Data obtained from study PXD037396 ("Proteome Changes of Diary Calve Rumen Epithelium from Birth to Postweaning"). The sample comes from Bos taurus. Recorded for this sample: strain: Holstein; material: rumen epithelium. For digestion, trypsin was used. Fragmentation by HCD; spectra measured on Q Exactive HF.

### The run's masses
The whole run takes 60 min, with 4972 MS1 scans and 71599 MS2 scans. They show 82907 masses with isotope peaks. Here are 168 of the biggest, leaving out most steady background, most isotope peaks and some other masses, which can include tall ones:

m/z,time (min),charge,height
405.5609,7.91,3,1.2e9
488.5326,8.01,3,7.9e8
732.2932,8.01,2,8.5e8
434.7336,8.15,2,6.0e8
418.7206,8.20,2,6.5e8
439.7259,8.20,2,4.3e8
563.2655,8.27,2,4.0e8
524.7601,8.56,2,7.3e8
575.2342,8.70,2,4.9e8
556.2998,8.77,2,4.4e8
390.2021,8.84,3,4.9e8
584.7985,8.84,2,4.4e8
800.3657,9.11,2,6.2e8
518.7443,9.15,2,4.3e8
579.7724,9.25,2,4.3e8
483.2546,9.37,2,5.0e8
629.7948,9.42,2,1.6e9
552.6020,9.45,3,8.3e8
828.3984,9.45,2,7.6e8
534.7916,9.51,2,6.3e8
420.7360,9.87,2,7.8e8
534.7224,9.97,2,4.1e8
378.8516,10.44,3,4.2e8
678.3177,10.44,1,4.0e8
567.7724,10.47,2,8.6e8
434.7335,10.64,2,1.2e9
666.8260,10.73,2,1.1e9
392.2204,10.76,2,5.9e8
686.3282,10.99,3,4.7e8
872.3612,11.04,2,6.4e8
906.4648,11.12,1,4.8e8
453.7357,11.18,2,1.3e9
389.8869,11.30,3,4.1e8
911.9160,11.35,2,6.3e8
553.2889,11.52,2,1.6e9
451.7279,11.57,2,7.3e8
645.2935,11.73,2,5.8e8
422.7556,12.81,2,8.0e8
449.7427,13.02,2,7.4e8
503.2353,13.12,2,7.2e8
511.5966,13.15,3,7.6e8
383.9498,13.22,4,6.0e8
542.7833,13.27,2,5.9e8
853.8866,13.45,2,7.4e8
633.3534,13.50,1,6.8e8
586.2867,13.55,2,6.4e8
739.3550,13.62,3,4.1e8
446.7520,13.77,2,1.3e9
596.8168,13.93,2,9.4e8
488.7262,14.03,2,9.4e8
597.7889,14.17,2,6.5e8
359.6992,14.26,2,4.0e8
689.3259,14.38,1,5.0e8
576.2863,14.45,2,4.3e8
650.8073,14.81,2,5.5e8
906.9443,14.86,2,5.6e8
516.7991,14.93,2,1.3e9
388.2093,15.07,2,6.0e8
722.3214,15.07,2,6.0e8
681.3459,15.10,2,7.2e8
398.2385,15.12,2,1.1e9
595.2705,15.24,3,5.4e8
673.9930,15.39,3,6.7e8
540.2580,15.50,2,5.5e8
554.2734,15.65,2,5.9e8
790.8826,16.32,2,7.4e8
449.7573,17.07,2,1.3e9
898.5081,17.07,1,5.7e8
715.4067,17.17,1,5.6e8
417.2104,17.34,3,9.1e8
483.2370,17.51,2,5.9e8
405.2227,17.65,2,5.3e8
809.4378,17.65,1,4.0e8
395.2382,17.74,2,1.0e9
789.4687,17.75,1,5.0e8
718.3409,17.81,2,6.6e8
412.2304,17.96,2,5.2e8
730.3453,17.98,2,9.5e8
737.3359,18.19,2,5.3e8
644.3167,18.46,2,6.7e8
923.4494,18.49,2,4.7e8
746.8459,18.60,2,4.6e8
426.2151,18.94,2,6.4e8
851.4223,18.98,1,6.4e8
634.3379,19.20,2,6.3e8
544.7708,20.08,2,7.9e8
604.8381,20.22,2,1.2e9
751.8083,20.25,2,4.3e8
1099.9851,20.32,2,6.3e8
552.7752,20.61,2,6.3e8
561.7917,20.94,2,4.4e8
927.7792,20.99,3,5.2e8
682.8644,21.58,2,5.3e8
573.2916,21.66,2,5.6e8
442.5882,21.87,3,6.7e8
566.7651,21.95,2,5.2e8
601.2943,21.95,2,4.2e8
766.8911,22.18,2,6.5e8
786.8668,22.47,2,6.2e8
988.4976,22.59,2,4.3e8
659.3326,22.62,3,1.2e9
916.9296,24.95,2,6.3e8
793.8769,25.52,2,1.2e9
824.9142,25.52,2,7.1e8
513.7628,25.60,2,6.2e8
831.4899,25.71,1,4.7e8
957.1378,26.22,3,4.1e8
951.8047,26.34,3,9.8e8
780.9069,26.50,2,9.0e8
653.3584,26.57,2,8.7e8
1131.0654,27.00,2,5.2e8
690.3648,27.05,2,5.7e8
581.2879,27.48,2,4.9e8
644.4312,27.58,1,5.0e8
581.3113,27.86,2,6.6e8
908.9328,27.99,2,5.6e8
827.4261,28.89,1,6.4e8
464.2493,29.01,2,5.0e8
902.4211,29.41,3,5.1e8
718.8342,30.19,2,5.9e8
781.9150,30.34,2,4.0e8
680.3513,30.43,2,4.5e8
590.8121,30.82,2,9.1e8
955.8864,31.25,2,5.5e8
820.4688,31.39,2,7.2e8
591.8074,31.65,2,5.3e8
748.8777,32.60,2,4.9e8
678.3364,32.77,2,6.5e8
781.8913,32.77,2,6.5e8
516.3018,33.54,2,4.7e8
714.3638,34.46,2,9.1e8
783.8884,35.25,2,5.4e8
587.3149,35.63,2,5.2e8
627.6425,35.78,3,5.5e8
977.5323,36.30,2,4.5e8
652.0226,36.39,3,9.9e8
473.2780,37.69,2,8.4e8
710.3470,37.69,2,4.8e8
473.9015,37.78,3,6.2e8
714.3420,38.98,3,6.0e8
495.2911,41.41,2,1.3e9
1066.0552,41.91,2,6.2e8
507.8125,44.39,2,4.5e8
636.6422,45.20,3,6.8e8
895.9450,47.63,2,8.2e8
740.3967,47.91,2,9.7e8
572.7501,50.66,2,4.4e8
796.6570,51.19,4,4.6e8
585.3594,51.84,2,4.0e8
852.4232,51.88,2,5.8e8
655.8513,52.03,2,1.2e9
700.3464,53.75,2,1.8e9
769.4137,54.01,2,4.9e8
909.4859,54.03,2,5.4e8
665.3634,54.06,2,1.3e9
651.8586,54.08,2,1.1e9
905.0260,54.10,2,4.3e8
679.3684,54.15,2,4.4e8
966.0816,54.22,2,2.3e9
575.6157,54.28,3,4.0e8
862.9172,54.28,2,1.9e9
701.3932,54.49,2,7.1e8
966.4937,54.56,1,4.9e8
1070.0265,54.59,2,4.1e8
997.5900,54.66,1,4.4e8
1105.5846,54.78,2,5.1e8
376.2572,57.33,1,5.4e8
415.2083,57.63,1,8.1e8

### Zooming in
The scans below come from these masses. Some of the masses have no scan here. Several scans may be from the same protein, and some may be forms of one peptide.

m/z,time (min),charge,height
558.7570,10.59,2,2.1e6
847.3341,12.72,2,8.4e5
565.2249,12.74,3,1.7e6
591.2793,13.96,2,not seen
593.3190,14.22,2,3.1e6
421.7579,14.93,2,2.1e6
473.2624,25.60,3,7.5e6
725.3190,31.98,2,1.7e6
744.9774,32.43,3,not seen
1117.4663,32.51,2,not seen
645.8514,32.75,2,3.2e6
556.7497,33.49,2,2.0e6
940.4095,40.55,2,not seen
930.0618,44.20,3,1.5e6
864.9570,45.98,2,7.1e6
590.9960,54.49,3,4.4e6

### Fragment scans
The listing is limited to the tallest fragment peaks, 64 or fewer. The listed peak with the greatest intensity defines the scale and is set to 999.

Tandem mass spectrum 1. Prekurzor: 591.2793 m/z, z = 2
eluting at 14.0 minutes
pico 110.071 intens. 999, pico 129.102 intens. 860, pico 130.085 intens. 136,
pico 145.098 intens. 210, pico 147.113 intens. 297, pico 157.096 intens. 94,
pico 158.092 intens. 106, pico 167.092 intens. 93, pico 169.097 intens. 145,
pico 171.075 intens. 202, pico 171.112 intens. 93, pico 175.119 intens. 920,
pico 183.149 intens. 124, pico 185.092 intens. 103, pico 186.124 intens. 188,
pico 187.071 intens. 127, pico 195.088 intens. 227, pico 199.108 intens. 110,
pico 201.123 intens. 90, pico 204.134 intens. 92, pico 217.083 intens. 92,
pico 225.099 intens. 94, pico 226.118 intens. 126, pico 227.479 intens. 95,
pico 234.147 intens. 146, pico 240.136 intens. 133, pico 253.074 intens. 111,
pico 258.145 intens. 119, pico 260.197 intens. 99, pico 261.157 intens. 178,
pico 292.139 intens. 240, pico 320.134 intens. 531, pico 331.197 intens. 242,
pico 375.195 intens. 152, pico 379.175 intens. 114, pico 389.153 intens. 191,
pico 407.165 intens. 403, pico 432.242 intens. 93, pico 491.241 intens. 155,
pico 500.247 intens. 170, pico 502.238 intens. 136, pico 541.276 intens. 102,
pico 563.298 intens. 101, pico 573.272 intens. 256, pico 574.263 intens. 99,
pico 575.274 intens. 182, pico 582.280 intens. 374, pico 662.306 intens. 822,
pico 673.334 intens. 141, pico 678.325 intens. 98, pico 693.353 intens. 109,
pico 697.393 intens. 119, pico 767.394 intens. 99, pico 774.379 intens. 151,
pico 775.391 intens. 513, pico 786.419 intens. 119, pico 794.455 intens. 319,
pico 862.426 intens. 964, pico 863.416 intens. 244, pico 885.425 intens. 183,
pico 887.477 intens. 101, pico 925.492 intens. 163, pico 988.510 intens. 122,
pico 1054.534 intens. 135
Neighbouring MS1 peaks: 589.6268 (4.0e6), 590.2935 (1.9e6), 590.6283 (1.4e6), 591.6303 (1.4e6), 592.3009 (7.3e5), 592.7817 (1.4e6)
Peptide matches:
1) [Gln->pyro-Glu]-QAHSLSAEAER (prob. 99%)
Protein: Laminin subunit beta-2 (LAMB2, E1BDK6)
Fragment annotation:
mz,ion
110.071,imm H
158.092,y1-17
175.119,y1
201.123,internal SL
225.099,internal HS
292.139,a3
320.134,b3
375.195,y3
389.153,b4-18
407.165,b4
491.241,y9-18(2+)
500.247,y9(2+)
502.238,b5-18
575.274,y5
582.280,p-18(2+)
662.306,y6
678.325,b7
775.391,y7
862.426,y8

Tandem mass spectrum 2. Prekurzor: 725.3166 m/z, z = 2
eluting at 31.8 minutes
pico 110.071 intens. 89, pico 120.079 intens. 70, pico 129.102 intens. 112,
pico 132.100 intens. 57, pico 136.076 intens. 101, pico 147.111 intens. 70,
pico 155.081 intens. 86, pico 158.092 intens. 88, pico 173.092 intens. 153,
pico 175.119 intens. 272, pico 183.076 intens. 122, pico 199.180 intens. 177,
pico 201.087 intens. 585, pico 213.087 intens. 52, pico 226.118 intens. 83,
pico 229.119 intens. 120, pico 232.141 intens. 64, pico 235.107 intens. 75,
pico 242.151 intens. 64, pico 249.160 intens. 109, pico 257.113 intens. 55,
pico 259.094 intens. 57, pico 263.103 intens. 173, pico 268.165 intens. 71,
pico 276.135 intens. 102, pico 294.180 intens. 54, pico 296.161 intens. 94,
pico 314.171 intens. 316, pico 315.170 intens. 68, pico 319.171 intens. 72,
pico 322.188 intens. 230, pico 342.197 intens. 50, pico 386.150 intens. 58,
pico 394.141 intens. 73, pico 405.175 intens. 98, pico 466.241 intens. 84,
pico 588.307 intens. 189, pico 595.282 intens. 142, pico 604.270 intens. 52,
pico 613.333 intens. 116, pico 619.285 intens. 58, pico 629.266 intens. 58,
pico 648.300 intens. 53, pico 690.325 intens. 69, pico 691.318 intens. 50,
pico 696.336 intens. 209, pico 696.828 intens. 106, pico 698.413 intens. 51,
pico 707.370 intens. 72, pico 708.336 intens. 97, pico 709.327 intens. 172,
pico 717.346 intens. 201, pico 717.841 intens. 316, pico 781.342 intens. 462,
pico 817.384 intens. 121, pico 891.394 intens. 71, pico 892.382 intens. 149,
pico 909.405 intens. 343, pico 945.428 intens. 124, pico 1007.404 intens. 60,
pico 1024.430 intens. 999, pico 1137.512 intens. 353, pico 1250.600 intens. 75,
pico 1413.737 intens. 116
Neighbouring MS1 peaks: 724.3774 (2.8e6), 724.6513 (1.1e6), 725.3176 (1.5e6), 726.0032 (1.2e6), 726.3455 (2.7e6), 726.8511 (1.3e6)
Peptide matches: no confident match

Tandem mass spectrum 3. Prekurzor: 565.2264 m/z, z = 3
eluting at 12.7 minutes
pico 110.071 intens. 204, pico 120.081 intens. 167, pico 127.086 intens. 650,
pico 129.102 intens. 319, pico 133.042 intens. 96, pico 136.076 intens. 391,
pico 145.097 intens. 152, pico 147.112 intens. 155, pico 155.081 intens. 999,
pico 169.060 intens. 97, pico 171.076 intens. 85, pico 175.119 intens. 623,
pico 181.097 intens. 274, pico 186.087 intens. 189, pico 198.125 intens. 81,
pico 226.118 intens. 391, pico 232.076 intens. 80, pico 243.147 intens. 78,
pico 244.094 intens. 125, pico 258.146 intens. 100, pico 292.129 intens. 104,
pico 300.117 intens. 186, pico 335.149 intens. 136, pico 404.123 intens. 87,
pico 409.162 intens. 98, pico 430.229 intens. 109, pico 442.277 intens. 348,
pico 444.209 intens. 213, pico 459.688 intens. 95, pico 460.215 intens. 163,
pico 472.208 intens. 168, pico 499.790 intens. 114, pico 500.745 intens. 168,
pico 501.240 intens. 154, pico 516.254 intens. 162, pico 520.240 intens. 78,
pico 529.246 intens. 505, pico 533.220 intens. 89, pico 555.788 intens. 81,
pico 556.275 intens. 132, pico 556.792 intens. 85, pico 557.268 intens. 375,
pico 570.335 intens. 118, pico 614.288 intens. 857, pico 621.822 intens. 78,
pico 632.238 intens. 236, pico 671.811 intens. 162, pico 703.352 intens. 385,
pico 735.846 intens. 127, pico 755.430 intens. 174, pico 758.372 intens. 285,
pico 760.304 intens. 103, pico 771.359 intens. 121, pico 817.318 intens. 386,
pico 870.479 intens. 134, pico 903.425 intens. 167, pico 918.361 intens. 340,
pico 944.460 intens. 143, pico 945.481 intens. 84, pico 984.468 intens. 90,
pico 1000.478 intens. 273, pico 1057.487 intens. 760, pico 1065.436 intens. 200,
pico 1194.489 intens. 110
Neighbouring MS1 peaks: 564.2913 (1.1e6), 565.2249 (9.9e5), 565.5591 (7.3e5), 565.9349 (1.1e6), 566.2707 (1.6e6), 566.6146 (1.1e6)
Peptide matches:
1) GPAC[Carbamidomethyl]NEFTGQC[Carbamidomethyl]HC[Carbamidomethyl]R (prob. 99%)
Protein: Laminin subunit beta-2 (LAMB2, E1BDK6)
Fragment annotation:
mz,ion
110.071,imm H
120.081,imm F
127.086,a2
133.042,imm C(cam)
155.081,b2
175.119,y1
198.125,a3
226.118,b3
335.149,y2
404.123,internal C[Carbamidomethyl]NE
409.162,y6(2+)
459.688,y7(2+)
472.208,y3
533.220,y8(2+)
632.238,y4
760.304,y5
817.318,y6
918.361,y7
1065.436,y8

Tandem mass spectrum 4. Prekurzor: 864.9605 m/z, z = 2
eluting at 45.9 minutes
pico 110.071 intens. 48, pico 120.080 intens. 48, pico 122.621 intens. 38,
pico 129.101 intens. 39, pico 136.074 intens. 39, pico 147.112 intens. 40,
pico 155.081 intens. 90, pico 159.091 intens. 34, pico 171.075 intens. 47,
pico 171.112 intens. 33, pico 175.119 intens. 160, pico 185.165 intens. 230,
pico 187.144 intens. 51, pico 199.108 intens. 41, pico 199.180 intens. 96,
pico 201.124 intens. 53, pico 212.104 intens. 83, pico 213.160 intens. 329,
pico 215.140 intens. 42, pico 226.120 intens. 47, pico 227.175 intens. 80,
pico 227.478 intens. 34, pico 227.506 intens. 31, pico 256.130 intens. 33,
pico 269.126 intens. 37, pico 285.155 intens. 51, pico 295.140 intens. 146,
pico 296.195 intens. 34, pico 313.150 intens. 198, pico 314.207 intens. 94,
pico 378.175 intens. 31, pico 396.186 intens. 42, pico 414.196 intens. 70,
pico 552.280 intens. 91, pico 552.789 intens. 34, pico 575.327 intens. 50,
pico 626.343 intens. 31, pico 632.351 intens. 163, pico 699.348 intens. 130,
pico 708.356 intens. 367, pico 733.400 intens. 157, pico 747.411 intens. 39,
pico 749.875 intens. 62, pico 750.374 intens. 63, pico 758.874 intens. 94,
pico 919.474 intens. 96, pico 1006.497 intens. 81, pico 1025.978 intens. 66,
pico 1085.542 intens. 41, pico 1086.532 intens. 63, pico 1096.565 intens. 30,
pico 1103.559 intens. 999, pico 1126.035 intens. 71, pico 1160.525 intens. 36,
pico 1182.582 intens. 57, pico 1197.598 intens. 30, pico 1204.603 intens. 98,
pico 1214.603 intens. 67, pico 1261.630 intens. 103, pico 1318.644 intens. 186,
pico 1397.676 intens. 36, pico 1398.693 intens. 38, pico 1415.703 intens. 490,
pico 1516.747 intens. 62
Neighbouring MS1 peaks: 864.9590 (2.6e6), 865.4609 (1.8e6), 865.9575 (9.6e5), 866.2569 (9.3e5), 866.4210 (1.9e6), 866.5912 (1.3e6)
Peptide matches:
1) LVTPGGTPSWTGPGFVR (prob. 99%)
Protein: Laminin subunit beta-2 (LAMB2, E1BDK6)
Fragment annotation:
mz,ion
120.080,imm F
155.081,internal PG
159.091,imm W
171.112,internal TP-28
175.119,y1
185.165,a2
199.108,internal TP
201.124,internal VT
212.104,internal PGG
213.160,b2
256.130,internal TPG
296.195,b3-18
313.150,internal TPGG
314.207,b3
552.280,y10(2+)
575.327,y5
626.343,b7
632.351,y6
699.348,y14-18(2+)
708.356,y14(2+)
733.400,y7
749.875,y15-18(2+)
750.374,y15-17(2+)
758.874,y15(2+)
919.474,y8
1006.497,y9
1085.542,y10-18
1086.532,y10-17
1103.559,y10
1204.603,y11
1261.630,y12
1318.644,y13
1397.676,y14-18
1398.693,y14-17
1415.703,y14
1516.747,y15

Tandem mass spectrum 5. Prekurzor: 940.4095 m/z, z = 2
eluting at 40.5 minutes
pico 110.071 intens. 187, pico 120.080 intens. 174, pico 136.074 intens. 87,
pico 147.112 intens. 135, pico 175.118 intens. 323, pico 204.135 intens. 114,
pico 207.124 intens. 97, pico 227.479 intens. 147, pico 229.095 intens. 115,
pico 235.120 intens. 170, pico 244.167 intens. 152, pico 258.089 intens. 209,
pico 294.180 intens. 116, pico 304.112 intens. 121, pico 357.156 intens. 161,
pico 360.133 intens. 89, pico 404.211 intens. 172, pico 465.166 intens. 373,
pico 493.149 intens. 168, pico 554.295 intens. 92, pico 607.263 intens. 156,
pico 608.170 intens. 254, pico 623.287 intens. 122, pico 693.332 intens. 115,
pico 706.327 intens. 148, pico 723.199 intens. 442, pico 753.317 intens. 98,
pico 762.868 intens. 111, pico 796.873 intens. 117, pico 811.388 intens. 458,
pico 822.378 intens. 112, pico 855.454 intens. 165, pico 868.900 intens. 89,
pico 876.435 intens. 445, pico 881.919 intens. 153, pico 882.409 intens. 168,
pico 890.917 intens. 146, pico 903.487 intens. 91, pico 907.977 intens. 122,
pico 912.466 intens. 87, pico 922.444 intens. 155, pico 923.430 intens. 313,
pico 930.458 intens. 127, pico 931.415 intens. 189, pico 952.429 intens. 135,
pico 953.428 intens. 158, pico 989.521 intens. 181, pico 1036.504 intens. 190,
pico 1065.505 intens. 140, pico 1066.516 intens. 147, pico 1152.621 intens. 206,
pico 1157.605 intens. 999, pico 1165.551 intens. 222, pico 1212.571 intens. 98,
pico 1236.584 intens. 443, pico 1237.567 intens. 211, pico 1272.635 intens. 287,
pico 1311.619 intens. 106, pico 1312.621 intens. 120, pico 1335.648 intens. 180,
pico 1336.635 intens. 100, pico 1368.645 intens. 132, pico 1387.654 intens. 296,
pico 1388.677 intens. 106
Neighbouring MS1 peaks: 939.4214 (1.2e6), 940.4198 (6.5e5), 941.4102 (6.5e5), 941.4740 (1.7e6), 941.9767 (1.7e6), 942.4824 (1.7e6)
Peptide matches:
1) C[Pyro-carbamidomethyl]DPHDDPALGLVSGQC[Carbamidomethyl]R (prob. 90%)
Protein: Laminin subunit beta-2 (LAMB2, E1BDK6)
Fragment annotation:
mz,ion
110.071,imm H
175.118,y1
493.149,b4
607.263,y5
608.170,b5
706.327,y6
723.199,b6
762.868,y14(2+)
811.388,y15(2+)
868.900,y16(2+)
876.435,y8
931.415,p-18(2+)
989.521,y9
1157.605,y11
1272.635,y12
1387.654,y13

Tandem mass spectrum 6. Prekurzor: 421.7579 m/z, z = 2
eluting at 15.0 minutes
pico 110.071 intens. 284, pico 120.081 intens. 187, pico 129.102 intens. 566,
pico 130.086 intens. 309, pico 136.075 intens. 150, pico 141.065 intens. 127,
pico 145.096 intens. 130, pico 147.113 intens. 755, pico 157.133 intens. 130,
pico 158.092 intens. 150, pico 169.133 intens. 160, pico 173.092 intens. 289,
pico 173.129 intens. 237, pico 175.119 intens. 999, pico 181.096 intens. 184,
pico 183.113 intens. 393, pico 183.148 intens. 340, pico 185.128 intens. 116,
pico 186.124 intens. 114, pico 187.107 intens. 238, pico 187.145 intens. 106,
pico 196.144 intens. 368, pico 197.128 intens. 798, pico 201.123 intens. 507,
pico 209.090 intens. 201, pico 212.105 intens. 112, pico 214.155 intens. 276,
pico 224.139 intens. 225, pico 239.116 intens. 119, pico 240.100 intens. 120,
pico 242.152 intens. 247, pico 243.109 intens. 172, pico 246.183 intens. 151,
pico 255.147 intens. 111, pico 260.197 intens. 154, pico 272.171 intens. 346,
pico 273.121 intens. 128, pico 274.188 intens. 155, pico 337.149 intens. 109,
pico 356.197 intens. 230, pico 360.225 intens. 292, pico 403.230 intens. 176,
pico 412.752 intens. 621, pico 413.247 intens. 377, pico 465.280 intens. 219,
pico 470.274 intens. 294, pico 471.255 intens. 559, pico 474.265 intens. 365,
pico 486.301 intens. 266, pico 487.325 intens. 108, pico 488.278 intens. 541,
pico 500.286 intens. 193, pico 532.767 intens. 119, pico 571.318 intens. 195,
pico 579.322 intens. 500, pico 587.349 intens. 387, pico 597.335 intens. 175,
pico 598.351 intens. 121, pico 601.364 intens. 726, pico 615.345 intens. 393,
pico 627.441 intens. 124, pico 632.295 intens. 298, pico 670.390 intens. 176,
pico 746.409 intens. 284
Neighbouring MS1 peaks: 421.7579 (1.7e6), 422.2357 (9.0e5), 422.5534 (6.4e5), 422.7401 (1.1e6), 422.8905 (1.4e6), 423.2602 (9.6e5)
Peptide matches:
1) QLIQNVK (prob. 99%)
Protein: Laminin subunit beta-2 (LAMB2, E1BDK6)
Fragment annotation:
mz,ion
129.102,y1-18
130.086,y1-17
147.113,y1
214.155,a2
224.139,b2-18
242.152,b2
246.183,y2
360.225,y3
412.752,p-18(2+)
413.247,p-17(2+)
465.280,b4-18
470.274,y4-18
471.255,y4-17
488.278,y4
579.322,b5-18
597.335,b5
601.364,y5

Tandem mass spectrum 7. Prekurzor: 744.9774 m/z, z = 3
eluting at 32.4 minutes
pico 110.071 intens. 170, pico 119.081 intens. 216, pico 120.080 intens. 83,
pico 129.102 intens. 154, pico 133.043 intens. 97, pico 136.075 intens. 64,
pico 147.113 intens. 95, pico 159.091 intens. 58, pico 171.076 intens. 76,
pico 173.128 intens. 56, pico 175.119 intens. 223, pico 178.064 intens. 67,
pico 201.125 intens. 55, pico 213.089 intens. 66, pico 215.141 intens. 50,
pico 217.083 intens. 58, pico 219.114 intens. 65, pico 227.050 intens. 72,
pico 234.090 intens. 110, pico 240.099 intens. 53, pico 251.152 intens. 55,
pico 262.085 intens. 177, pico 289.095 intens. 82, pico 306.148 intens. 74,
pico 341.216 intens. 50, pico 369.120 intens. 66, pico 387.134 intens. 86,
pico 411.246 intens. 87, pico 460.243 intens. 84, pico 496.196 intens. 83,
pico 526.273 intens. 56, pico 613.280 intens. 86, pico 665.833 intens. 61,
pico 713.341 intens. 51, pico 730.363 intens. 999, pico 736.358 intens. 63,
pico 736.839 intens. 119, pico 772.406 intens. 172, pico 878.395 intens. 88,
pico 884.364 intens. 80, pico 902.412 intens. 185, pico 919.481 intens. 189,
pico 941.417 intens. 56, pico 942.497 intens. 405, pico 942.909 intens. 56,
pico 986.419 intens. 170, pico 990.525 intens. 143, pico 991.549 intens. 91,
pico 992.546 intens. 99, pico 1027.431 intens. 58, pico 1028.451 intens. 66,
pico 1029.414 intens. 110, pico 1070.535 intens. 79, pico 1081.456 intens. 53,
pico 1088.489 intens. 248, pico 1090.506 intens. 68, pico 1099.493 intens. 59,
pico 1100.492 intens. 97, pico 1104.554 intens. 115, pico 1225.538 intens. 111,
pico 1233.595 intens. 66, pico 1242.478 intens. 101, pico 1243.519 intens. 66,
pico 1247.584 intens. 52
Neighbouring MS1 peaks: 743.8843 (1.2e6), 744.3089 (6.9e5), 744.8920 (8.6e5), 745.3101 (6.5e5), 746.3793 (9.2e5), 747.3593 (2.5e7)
Peptide matches:
1) TC[Carbamidomethyl]SEC[Carbamidomethyl]QELHWGDPGLQC[Carbamidomethyl]R (prob. 90%)
Protein: Laminin subunit beta-2 (LAMB2, E1BDK6)
Fragment annotation:
mz,ion
110.071,imm H
133.043,imm C(cam)
159.091,imm W
175.119,y1
234.090,a2
262.085,b2
496.196,internal HWGD
613.280,y10(2+)
713.341,y6-17
730.363,y6
878.395,y14(2+)
902.412,y8
942.909,y15(2+)
986.419,y16(2+)
1088.489,y9
1225.538,y10

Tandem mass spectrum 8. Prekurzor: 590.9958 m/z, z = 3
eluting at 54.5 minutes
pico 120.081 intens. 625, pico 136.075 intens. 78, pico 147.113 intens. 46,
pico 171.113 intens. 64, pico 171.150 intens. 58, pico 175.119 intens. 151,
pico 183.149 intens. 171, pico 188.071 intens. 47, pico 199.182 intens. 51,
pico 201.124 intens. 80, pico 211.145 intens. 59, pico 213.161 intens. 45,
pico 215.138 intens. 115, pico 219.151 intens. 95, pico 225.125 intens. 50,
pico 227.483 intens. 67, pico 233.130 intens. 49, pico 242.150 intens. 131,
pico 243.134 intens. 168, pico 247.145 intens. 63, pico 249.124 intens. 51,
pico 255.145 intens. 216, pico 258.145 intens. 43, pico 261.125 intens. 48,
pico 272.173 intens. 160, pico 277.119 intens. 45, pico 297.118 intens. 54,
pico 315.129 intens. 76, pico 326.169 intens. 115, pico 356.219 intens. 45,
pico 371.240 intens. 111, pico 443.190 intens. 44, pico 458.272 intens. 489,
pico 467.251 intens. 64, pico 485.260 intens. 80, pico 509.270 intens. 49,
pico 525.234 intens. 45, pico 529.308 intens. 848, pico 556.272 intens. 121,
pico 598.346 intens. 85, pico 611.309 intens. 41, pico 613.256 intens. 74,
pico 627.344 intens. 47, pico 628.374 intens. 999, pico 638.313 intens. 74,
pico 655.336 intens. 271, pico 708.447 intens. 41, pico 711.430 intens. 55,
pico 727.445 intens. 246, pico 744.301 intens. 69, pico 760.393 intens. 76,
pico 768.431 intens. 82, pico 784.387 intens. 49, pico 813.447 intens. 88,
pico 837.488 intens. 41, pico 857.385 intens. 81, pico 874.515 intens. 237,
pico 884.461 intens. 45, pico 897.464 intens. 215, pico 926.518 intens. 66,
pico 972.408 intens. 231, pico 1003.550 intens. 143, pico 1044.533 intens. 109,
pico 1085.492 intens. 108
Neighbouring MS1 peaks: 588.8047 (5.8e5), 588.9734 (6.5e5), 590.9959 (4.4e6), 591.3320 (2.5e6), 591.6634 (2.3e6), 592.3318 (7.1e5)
Peptide matches:
1) LQEGQVLEFVVASVPR (prob. 99%)
Protein: Laminin subunit beta-2 (LAMB2, E1BDK6)
Fragment annotation:
mz,ion
120.081,imm F
171.113,internal VA
175.119,y1
213.161,internal VL
215.138,internal LE-28
219.151,internal FV-28
225.125,b2-17
242.150,b2
243.134,internal LE
247.145,internal FV
249.124,internal EF-28
255.145,y2-17
258.145,internal VAS
272.173,y2
277.119,internal EF
297.118,internal QEG-18
315.129,internal QEG
371.240,y3
443.190,internal QEGQ
458.272,y4
529.308,y5
556.272,b5
627.344,a6
628.374,y6
638.313,b6-17
655.336,b6
727.445,y7
768.431,b7
874.515,y8
897.464,b8
1003.550,y9
1044.533,b9

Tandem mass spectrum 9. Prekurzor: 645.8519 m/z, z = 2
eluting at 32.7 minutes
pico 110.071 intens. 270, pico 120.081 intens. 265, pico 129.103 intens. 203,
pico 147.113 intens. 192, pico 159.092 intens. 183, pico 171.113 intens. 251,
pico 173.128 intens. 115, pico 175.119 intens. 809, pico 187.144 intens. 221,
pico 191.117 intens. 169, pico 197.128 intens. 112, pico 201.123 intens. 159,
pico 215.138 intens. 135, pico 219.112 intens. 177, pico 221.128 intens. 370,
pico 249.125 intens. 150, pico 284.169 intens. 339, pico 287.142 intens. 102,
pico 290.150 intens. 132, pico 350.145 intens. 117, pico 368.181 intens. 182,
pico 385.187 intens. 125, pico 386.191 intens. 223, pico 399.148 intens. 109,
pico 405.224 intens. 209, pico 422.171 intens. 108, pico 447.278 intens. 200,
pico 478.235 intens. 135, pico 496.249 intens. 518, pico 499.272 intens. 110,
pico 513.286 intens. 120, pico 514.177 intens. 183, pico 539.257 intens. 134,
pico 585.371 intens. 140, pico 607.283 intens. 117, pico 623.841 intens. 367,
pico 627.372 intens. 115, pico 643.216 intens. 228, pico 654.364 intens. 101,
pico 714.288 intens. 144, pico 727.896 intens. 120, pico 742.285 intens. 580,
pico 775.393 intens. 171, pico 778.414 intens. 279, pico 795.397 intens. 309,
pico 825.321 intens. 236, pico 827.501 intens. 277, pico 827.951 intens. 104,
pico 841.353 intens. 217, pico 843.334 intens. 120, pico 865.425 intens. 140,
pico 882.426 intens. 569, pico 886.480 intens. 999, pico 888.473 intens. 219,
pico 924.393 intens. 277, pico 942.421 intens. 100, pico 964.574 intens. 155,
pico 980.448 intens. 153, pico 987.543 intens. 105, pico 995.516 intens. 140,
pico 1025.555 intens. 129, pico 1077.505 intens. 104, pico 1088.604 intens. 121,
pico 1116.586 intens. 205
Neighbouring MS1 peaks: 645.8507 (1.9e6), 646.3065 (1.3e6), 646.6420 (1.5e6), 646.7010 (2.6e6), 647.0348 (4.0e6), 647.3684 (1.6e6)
Peptide matches:
1) TFRPAAMLVER (prob. 99%)
Protein: Laminin subunit beta-2 (LAMB2, E1BDK6)
Fragment annotation:
mz,ion
120.081,imm F
175.119,y1
221.128,a2
249.125,b2
405.224,b3
513.286,y9-17(2+)
775.393,b7
886.480,y8
888.473,b8
987.543,b9
1025.555,y9-17
1116.586,b10
Another precursor seems to contribute: VPGDEDEVTISGLEPDHK [z=3] - y1 147.113, b2 197.128, y2 284.169, y4 496.249, b7 742.285, y7 795.397, b8 841.353, y8 882.426, y9 995.516

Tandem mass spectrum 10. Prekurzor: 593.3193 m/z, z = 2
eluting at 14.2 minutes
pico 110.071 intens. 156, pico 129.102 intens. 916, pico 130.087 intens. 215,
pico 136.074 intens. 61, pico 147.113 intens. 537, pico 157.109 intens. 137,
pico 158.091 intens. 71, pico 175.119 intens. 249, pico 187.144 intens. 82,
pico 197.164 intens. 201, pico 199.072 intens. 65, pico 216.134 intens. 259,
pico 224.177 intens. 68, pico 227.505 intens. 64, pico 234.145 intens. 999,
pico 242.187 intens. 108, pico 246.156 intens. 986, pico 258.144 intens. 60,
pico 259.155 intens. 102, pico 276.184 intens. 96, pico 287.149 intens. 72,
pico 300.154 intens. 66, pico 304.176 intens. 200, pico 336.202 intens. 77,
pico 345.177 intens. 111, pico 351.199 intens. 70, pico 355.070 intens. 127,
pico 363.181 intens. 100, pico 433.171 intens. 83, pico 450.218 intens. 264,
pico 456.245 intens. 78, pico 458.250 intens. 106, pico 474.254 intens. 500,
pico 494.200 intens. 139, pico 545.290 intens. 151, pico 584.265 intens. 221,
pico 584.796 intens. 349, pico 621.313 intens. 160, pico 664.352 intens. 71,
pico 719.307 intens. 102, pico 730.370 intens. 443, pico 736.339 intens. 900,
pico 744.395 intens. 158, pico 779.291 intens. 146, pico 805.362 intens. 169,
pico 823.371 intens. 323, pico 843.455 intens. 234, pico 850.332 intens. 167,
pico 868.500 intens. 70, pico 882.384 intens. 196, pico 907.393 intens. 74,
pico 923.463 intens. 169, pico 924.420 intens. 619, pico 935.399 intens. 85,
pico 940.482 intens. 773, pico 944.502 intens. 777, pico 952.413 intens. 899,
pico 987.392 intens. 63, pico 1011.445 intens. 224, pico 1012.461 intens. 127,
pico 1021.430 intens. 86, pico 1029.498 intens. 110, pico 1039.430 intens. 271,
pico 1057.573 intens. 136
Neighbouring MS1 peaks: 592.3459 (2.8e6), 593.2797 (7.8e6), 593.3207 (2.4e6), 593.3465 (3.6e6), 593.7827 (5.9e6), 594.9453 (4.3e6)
Peptide matches:
1) RAEQLLNDAR (prob. 90%)
Protein: Laminin subunit beta-2 (LAMB2, E1BDK6)
Fragment annotation:
mz,ion
157.109,y1-18
158.091,y1-17
175.119,y1
246.156,y2
351.199,y6(2+)
584.796,p-17(2+)
923.463,b8-17
940.482,b8
Another precursor seems to contribute: KITIGQAPTEK [z=2] - y1 147.113, b2 242.187, y4 474.254, y5 545.290, y7 730.370, y8 843.455, y9 944.502

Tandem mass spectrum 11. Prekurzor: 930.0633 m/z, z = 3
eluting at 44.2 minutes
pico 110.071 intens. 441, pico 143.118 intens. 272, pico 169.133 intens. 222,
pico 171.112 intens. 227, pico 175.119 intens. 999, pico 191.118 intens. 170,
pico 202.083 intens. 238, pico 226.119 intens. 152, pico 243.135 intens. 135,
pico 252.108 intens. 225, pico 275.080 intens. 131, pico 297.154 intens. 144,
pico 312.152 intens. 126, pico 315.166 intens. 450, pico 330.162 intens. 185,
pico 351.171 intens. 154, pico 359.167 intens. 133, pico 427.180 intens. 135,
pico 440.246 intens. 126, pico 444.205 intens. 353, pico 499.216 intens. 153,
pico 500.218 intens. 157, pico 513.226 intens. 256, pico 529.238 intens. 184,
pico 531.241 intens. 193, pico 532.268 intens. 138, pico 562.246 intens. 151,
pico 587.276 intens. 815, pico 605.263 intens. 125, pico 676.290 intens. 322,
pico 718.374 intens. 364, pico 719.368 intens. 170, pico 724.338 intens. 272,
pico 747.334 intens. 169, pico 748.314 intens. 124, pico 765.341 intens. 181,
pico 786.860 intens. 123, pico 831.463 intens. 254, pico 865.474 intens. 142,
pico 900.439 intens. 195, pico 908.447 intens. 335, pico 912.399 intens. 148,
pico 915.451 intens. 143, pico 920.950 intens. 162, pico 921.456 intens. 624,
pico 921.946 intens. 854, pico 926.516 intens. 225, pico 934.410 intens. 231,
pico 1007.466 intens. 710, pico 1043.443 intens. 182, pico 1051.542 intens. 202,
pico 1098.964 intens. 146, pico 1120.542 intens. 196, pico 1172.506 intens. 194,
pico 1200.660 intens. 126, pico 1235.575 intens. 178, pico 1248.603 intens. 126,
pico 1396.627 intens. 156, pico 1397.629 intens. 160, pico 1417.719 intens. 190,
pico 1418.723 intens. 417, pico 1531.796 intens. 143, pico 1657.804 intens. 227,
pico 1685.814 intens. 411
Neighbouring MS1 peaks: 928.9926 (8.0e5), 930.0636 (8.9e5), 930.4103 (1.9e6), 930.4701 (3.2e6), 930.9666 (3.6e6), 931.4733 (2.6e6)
Peptide matches:
1) GLNC[Carbamidomethyl]EQC[Carbamidomethyl]QDFYHDLPWHPAEDR at M+1 (prob. 85%)
Protein: Laminin subunit beta-2 (LAMB2, E1BDK6)
Fragment annotation:
mz,ion
110.071,imm H
143.118,a2
171.112,b2
175.119,y1
529.238,internal YHDL
587.276,y5
724.338,y6
1007.466,y8
1043.443,y16(2+)
1098.964,y17-17(2+)
1120.542,y9
1235.575,y10

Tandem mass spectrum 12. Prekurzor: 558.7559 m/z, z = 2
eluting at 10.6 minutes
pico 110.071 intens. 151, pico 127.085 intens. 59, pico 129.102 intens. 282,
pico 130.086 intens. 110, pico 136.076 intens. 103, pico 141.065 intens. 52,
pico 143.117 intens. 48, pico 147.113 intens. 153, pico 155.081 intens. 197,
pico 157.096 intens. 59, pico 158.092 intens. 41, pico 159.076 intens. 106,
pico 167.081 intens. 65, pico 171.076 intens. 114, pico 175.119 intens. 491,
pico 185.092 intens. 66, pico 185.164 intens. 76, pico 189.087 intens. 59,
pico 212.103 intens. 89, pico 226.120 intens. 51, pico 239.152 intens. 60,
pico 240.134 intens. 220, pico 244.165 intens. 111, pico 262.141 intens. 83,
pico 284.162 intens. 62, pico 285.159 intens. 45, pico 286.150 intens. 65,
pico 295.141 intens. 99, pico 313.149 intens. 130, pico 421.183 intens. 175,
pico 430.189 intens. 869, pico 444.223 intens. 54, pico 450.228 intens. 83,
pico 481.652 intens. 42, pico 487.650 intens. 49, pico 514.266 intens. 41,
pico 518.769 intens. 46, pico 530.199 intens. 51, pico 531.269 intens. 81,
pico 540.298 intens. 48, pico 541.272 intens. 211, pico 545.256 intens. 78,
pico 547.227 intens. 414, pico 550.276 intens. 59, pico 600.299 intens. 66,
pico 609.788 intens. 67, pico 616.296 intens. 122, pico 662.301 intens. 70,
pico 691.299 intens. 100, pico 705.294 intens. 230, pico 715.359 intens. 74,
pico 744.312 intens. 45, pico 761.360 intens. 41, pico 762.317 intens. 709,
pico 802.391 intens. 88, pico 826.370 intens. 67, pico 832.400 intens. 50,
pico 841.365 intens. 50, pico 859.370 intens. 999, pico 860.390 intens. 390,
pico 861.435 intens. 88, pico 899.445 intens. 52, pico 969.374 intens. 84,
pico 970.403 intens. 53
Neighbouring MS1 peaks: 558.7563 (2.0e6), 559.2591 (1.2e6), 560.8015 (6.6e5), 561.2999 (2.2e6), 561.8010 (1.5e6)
Peptide matches:
1) GTVPGGTPC[Carbamidomethyl]DR (prob. 99%)
Protein: Laminin subunit beta-2 (LAMB2, E1BDK6)
Fragment annotation:
mz,ion
127.085,internal PG-28
141.065,b2-18
155.081,internal PG
158.092,y1-17
159.076,b2
175.119,y1
212.103,internal PGG
240.134,b3-18
313.149,internal PGGT
421.183,y8-18(2+)
430.189,y8(2+)
530.199,y4-17
547.227,y4
705.294,y6
744.312,y7-18
762.317,y7
841.365,y8-18
859.370,y8

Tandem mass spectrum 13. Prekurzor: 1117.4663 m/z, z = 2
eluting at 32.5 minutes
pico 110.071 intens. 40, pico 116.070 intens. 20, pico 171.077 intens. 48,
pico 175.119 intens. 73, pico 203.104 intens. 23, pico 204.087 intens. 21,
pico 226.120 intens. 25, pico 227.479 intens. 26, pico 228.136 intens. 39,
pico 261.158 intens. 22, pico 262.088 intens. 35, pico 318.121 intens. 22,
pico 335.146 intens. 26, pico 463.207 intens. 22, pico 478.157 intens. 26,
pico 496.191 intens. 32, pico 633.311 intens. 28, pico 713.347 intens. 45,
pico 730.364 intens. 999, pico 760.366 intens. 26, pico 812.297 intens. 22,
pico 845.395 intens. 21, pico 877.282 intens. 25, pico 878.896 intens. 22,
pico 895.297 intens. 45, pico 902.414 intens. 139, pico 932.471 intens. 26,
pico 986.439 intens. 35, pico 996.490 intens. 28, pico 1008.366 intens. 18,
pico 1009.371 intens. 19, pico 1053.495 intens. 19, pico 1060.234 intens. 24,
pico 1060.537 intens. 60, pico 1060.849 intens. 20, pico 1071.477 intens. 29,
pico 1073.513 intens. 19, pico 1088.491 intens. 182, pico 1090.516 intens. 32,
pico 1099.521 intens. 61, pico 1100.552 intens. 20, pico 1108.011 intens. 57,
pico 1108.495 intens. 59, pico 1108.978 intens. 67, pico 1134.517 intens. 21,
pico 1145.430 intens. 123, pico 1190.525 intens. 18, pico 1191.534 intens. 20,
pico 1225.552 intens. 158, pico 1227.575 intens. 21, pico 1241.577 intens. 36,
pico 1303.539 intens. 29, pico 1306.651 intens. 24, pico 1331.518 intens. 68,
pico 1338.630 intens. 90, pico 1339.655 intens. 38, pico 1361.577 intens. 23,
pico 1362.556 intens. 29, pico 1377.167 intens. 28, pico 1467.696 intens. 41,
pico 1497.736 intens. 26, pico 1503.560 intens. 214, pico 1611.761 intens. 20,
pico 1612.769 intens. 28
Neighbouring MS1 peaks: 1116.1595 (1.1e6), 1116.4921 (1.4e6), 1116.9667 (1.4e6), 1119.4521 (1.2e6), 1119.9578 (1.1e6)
Peptide matches:
1) TC[Carbamidomethyl]SEC[Carbamidomethyl]QELHWGDPGLQC[Carbamidomethyl]R at M+1 (prob. 99%)
Protein: Laminin subunit beta-2 (LAMB2, E1BDK6)
Fragment annotation:
mz,ion
110.071,imm H
175.119,y1
262.088,b2
318.121,y2-17
335.146,y2
463.207,y3
478.157,b4
496.191,internal HWGD
633.311,y5
713.347,y6-17
730.364,y6
845.395,y7
877.282,b7-18
895.297,b7
902.414,y8
986.439,y16(2+)
1008.366,b8
1009.371,b8+i
1071.477,y9-17
1088.491,y9
1145.430,b9
1225.552,y10
1331.518,b10
1338.630,y11
1467.696,y12
1503.560,b12

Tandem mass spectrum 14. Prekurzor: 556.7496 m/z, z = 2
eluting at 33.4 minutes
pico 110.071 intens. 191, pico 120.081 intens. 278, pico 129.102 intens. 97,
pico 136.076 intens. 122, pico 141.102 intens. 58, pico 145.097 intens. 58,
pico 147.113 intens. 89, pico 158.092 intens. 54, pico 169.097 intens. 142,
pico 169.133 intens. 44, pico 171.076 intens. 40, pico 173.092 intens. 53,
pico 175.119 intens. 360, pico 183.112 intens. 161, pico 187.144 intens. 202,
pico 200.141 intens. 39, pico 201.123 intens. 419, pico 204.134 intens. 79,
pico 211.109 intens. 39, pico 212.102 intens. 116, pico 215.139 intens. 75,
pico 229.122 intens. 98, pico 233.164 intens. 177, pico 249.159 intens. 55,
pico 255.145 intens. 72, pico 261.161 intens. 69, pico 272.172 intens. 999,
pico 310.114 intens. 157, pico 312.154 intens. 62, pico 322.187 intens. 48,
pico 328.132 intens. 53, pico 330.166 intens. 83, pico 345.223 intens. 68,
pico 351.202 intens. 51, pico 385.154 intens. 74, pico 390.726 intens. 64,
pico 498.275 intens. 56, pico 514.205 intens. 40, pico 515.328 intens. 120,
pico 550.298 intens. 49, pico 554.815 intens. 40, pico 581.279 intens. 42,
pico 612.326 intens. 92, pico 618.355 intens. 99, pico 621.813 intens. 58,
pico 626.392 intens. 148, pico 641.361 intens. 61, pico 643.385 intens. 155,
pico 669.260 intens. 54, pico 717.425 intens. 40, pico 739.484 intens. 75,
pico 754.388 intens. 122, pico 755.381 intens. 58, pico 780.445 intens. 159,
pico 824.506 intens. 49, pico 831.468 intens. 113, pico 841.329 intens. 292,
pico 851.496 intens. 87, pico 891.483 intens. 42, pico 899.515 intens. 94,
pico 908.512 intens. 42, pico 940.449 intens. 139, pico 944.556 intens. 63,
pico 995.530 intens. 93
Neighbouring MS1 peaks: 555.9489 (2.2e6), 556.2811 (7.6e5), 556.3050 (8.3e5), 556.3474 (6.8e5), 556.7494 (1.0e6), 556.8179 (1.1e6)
Peptide matches:
1) C[Pyro-carbamidomethyl]IAGFHGDPR (prob. 60%)
Protein: Laminin subunit beta-2 (LAMB2, E1BDK6), if the peptide is right
Fragment annotation:
mz,ion
110.071,imm H
120.081,imm F
158.092,y1-17
175.119,y1
255.145,y2-17
272.172,y2
310.114,internal HGD
328.132,b3
385.154,b4
581.279,y5
841.329,b8

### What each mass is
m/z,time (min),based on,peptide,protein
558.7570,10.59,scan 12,GTVPGGTPC[Carbamidomethyl]DR,LAMB2
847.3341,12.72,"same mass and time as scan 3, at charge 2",GPAC[Carbamidomethyl]NEFTGQC[Carbamidomethyl]HC[Carbamidomethyl]R,LAMB2
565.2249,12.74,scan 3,GPAC[Carbamidomethyl]NEFTGQC[Carbamidomethyl]HC[Carbamidomethyl]R,LAMB2
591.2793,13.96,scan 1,[Gln->pyro-Glu]-QAHSLSAEAER,LAMB2
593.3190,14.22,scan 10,RAEQLLNDAR,LAMB2
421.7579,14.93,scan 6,QLIQNVK,LAMB2
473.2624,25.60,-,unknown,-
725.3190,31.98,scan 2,unknown,-
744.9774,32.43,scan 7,TC[Carbamidomethyl]SEC[Carbamidomethyl]QELHWGDPGLQC[Carbamidomethyl]R,LAMB2
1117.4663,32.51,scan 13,TC[Carbamidomethyl]SEC[Carbamidomethyl]QELHWGDPGLQC[Carbamidomethyl]R at M+1,LAMB2
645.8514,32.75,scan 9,TFRPAAMLVER,LAMB2
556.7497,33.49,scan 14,C[Pyro-carbamidomethyl]IAGFHGDPR (uncertain),"LAMB2, if the peptide is right"
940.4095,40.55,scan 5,C[Pyro-carbamidomethyl]DPHDDPALGLVSGQC[Carbamidomethyl]R,LAMB2
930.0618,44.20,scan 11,GLNC[Carbamidomethyl]EQC[Carbamidomethyl]QDFYHDLPWHPAEDR at M+1,LAMB2
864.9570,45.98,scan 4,LVTPGGTPSWTGPGFVR,LAMB2
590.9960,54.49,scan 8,LQEGQVLEFVVASVPR,LAMB2

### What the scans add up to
- Scans 1, 3, 4, 5, 6, 7, 8, 9, 10, 11, 12 and 13: 11 peptides of Laminin subunit beta-2 (LAMB2, E1BDK6). These scans cover residues 158-168, 322-343, 427-443, 480-490, 589-621, 1108-1121, 1128-1145, 1339-1349, 1518-1524 and 1586-1595 of its 1802 residues. Scan 14 may belong here too.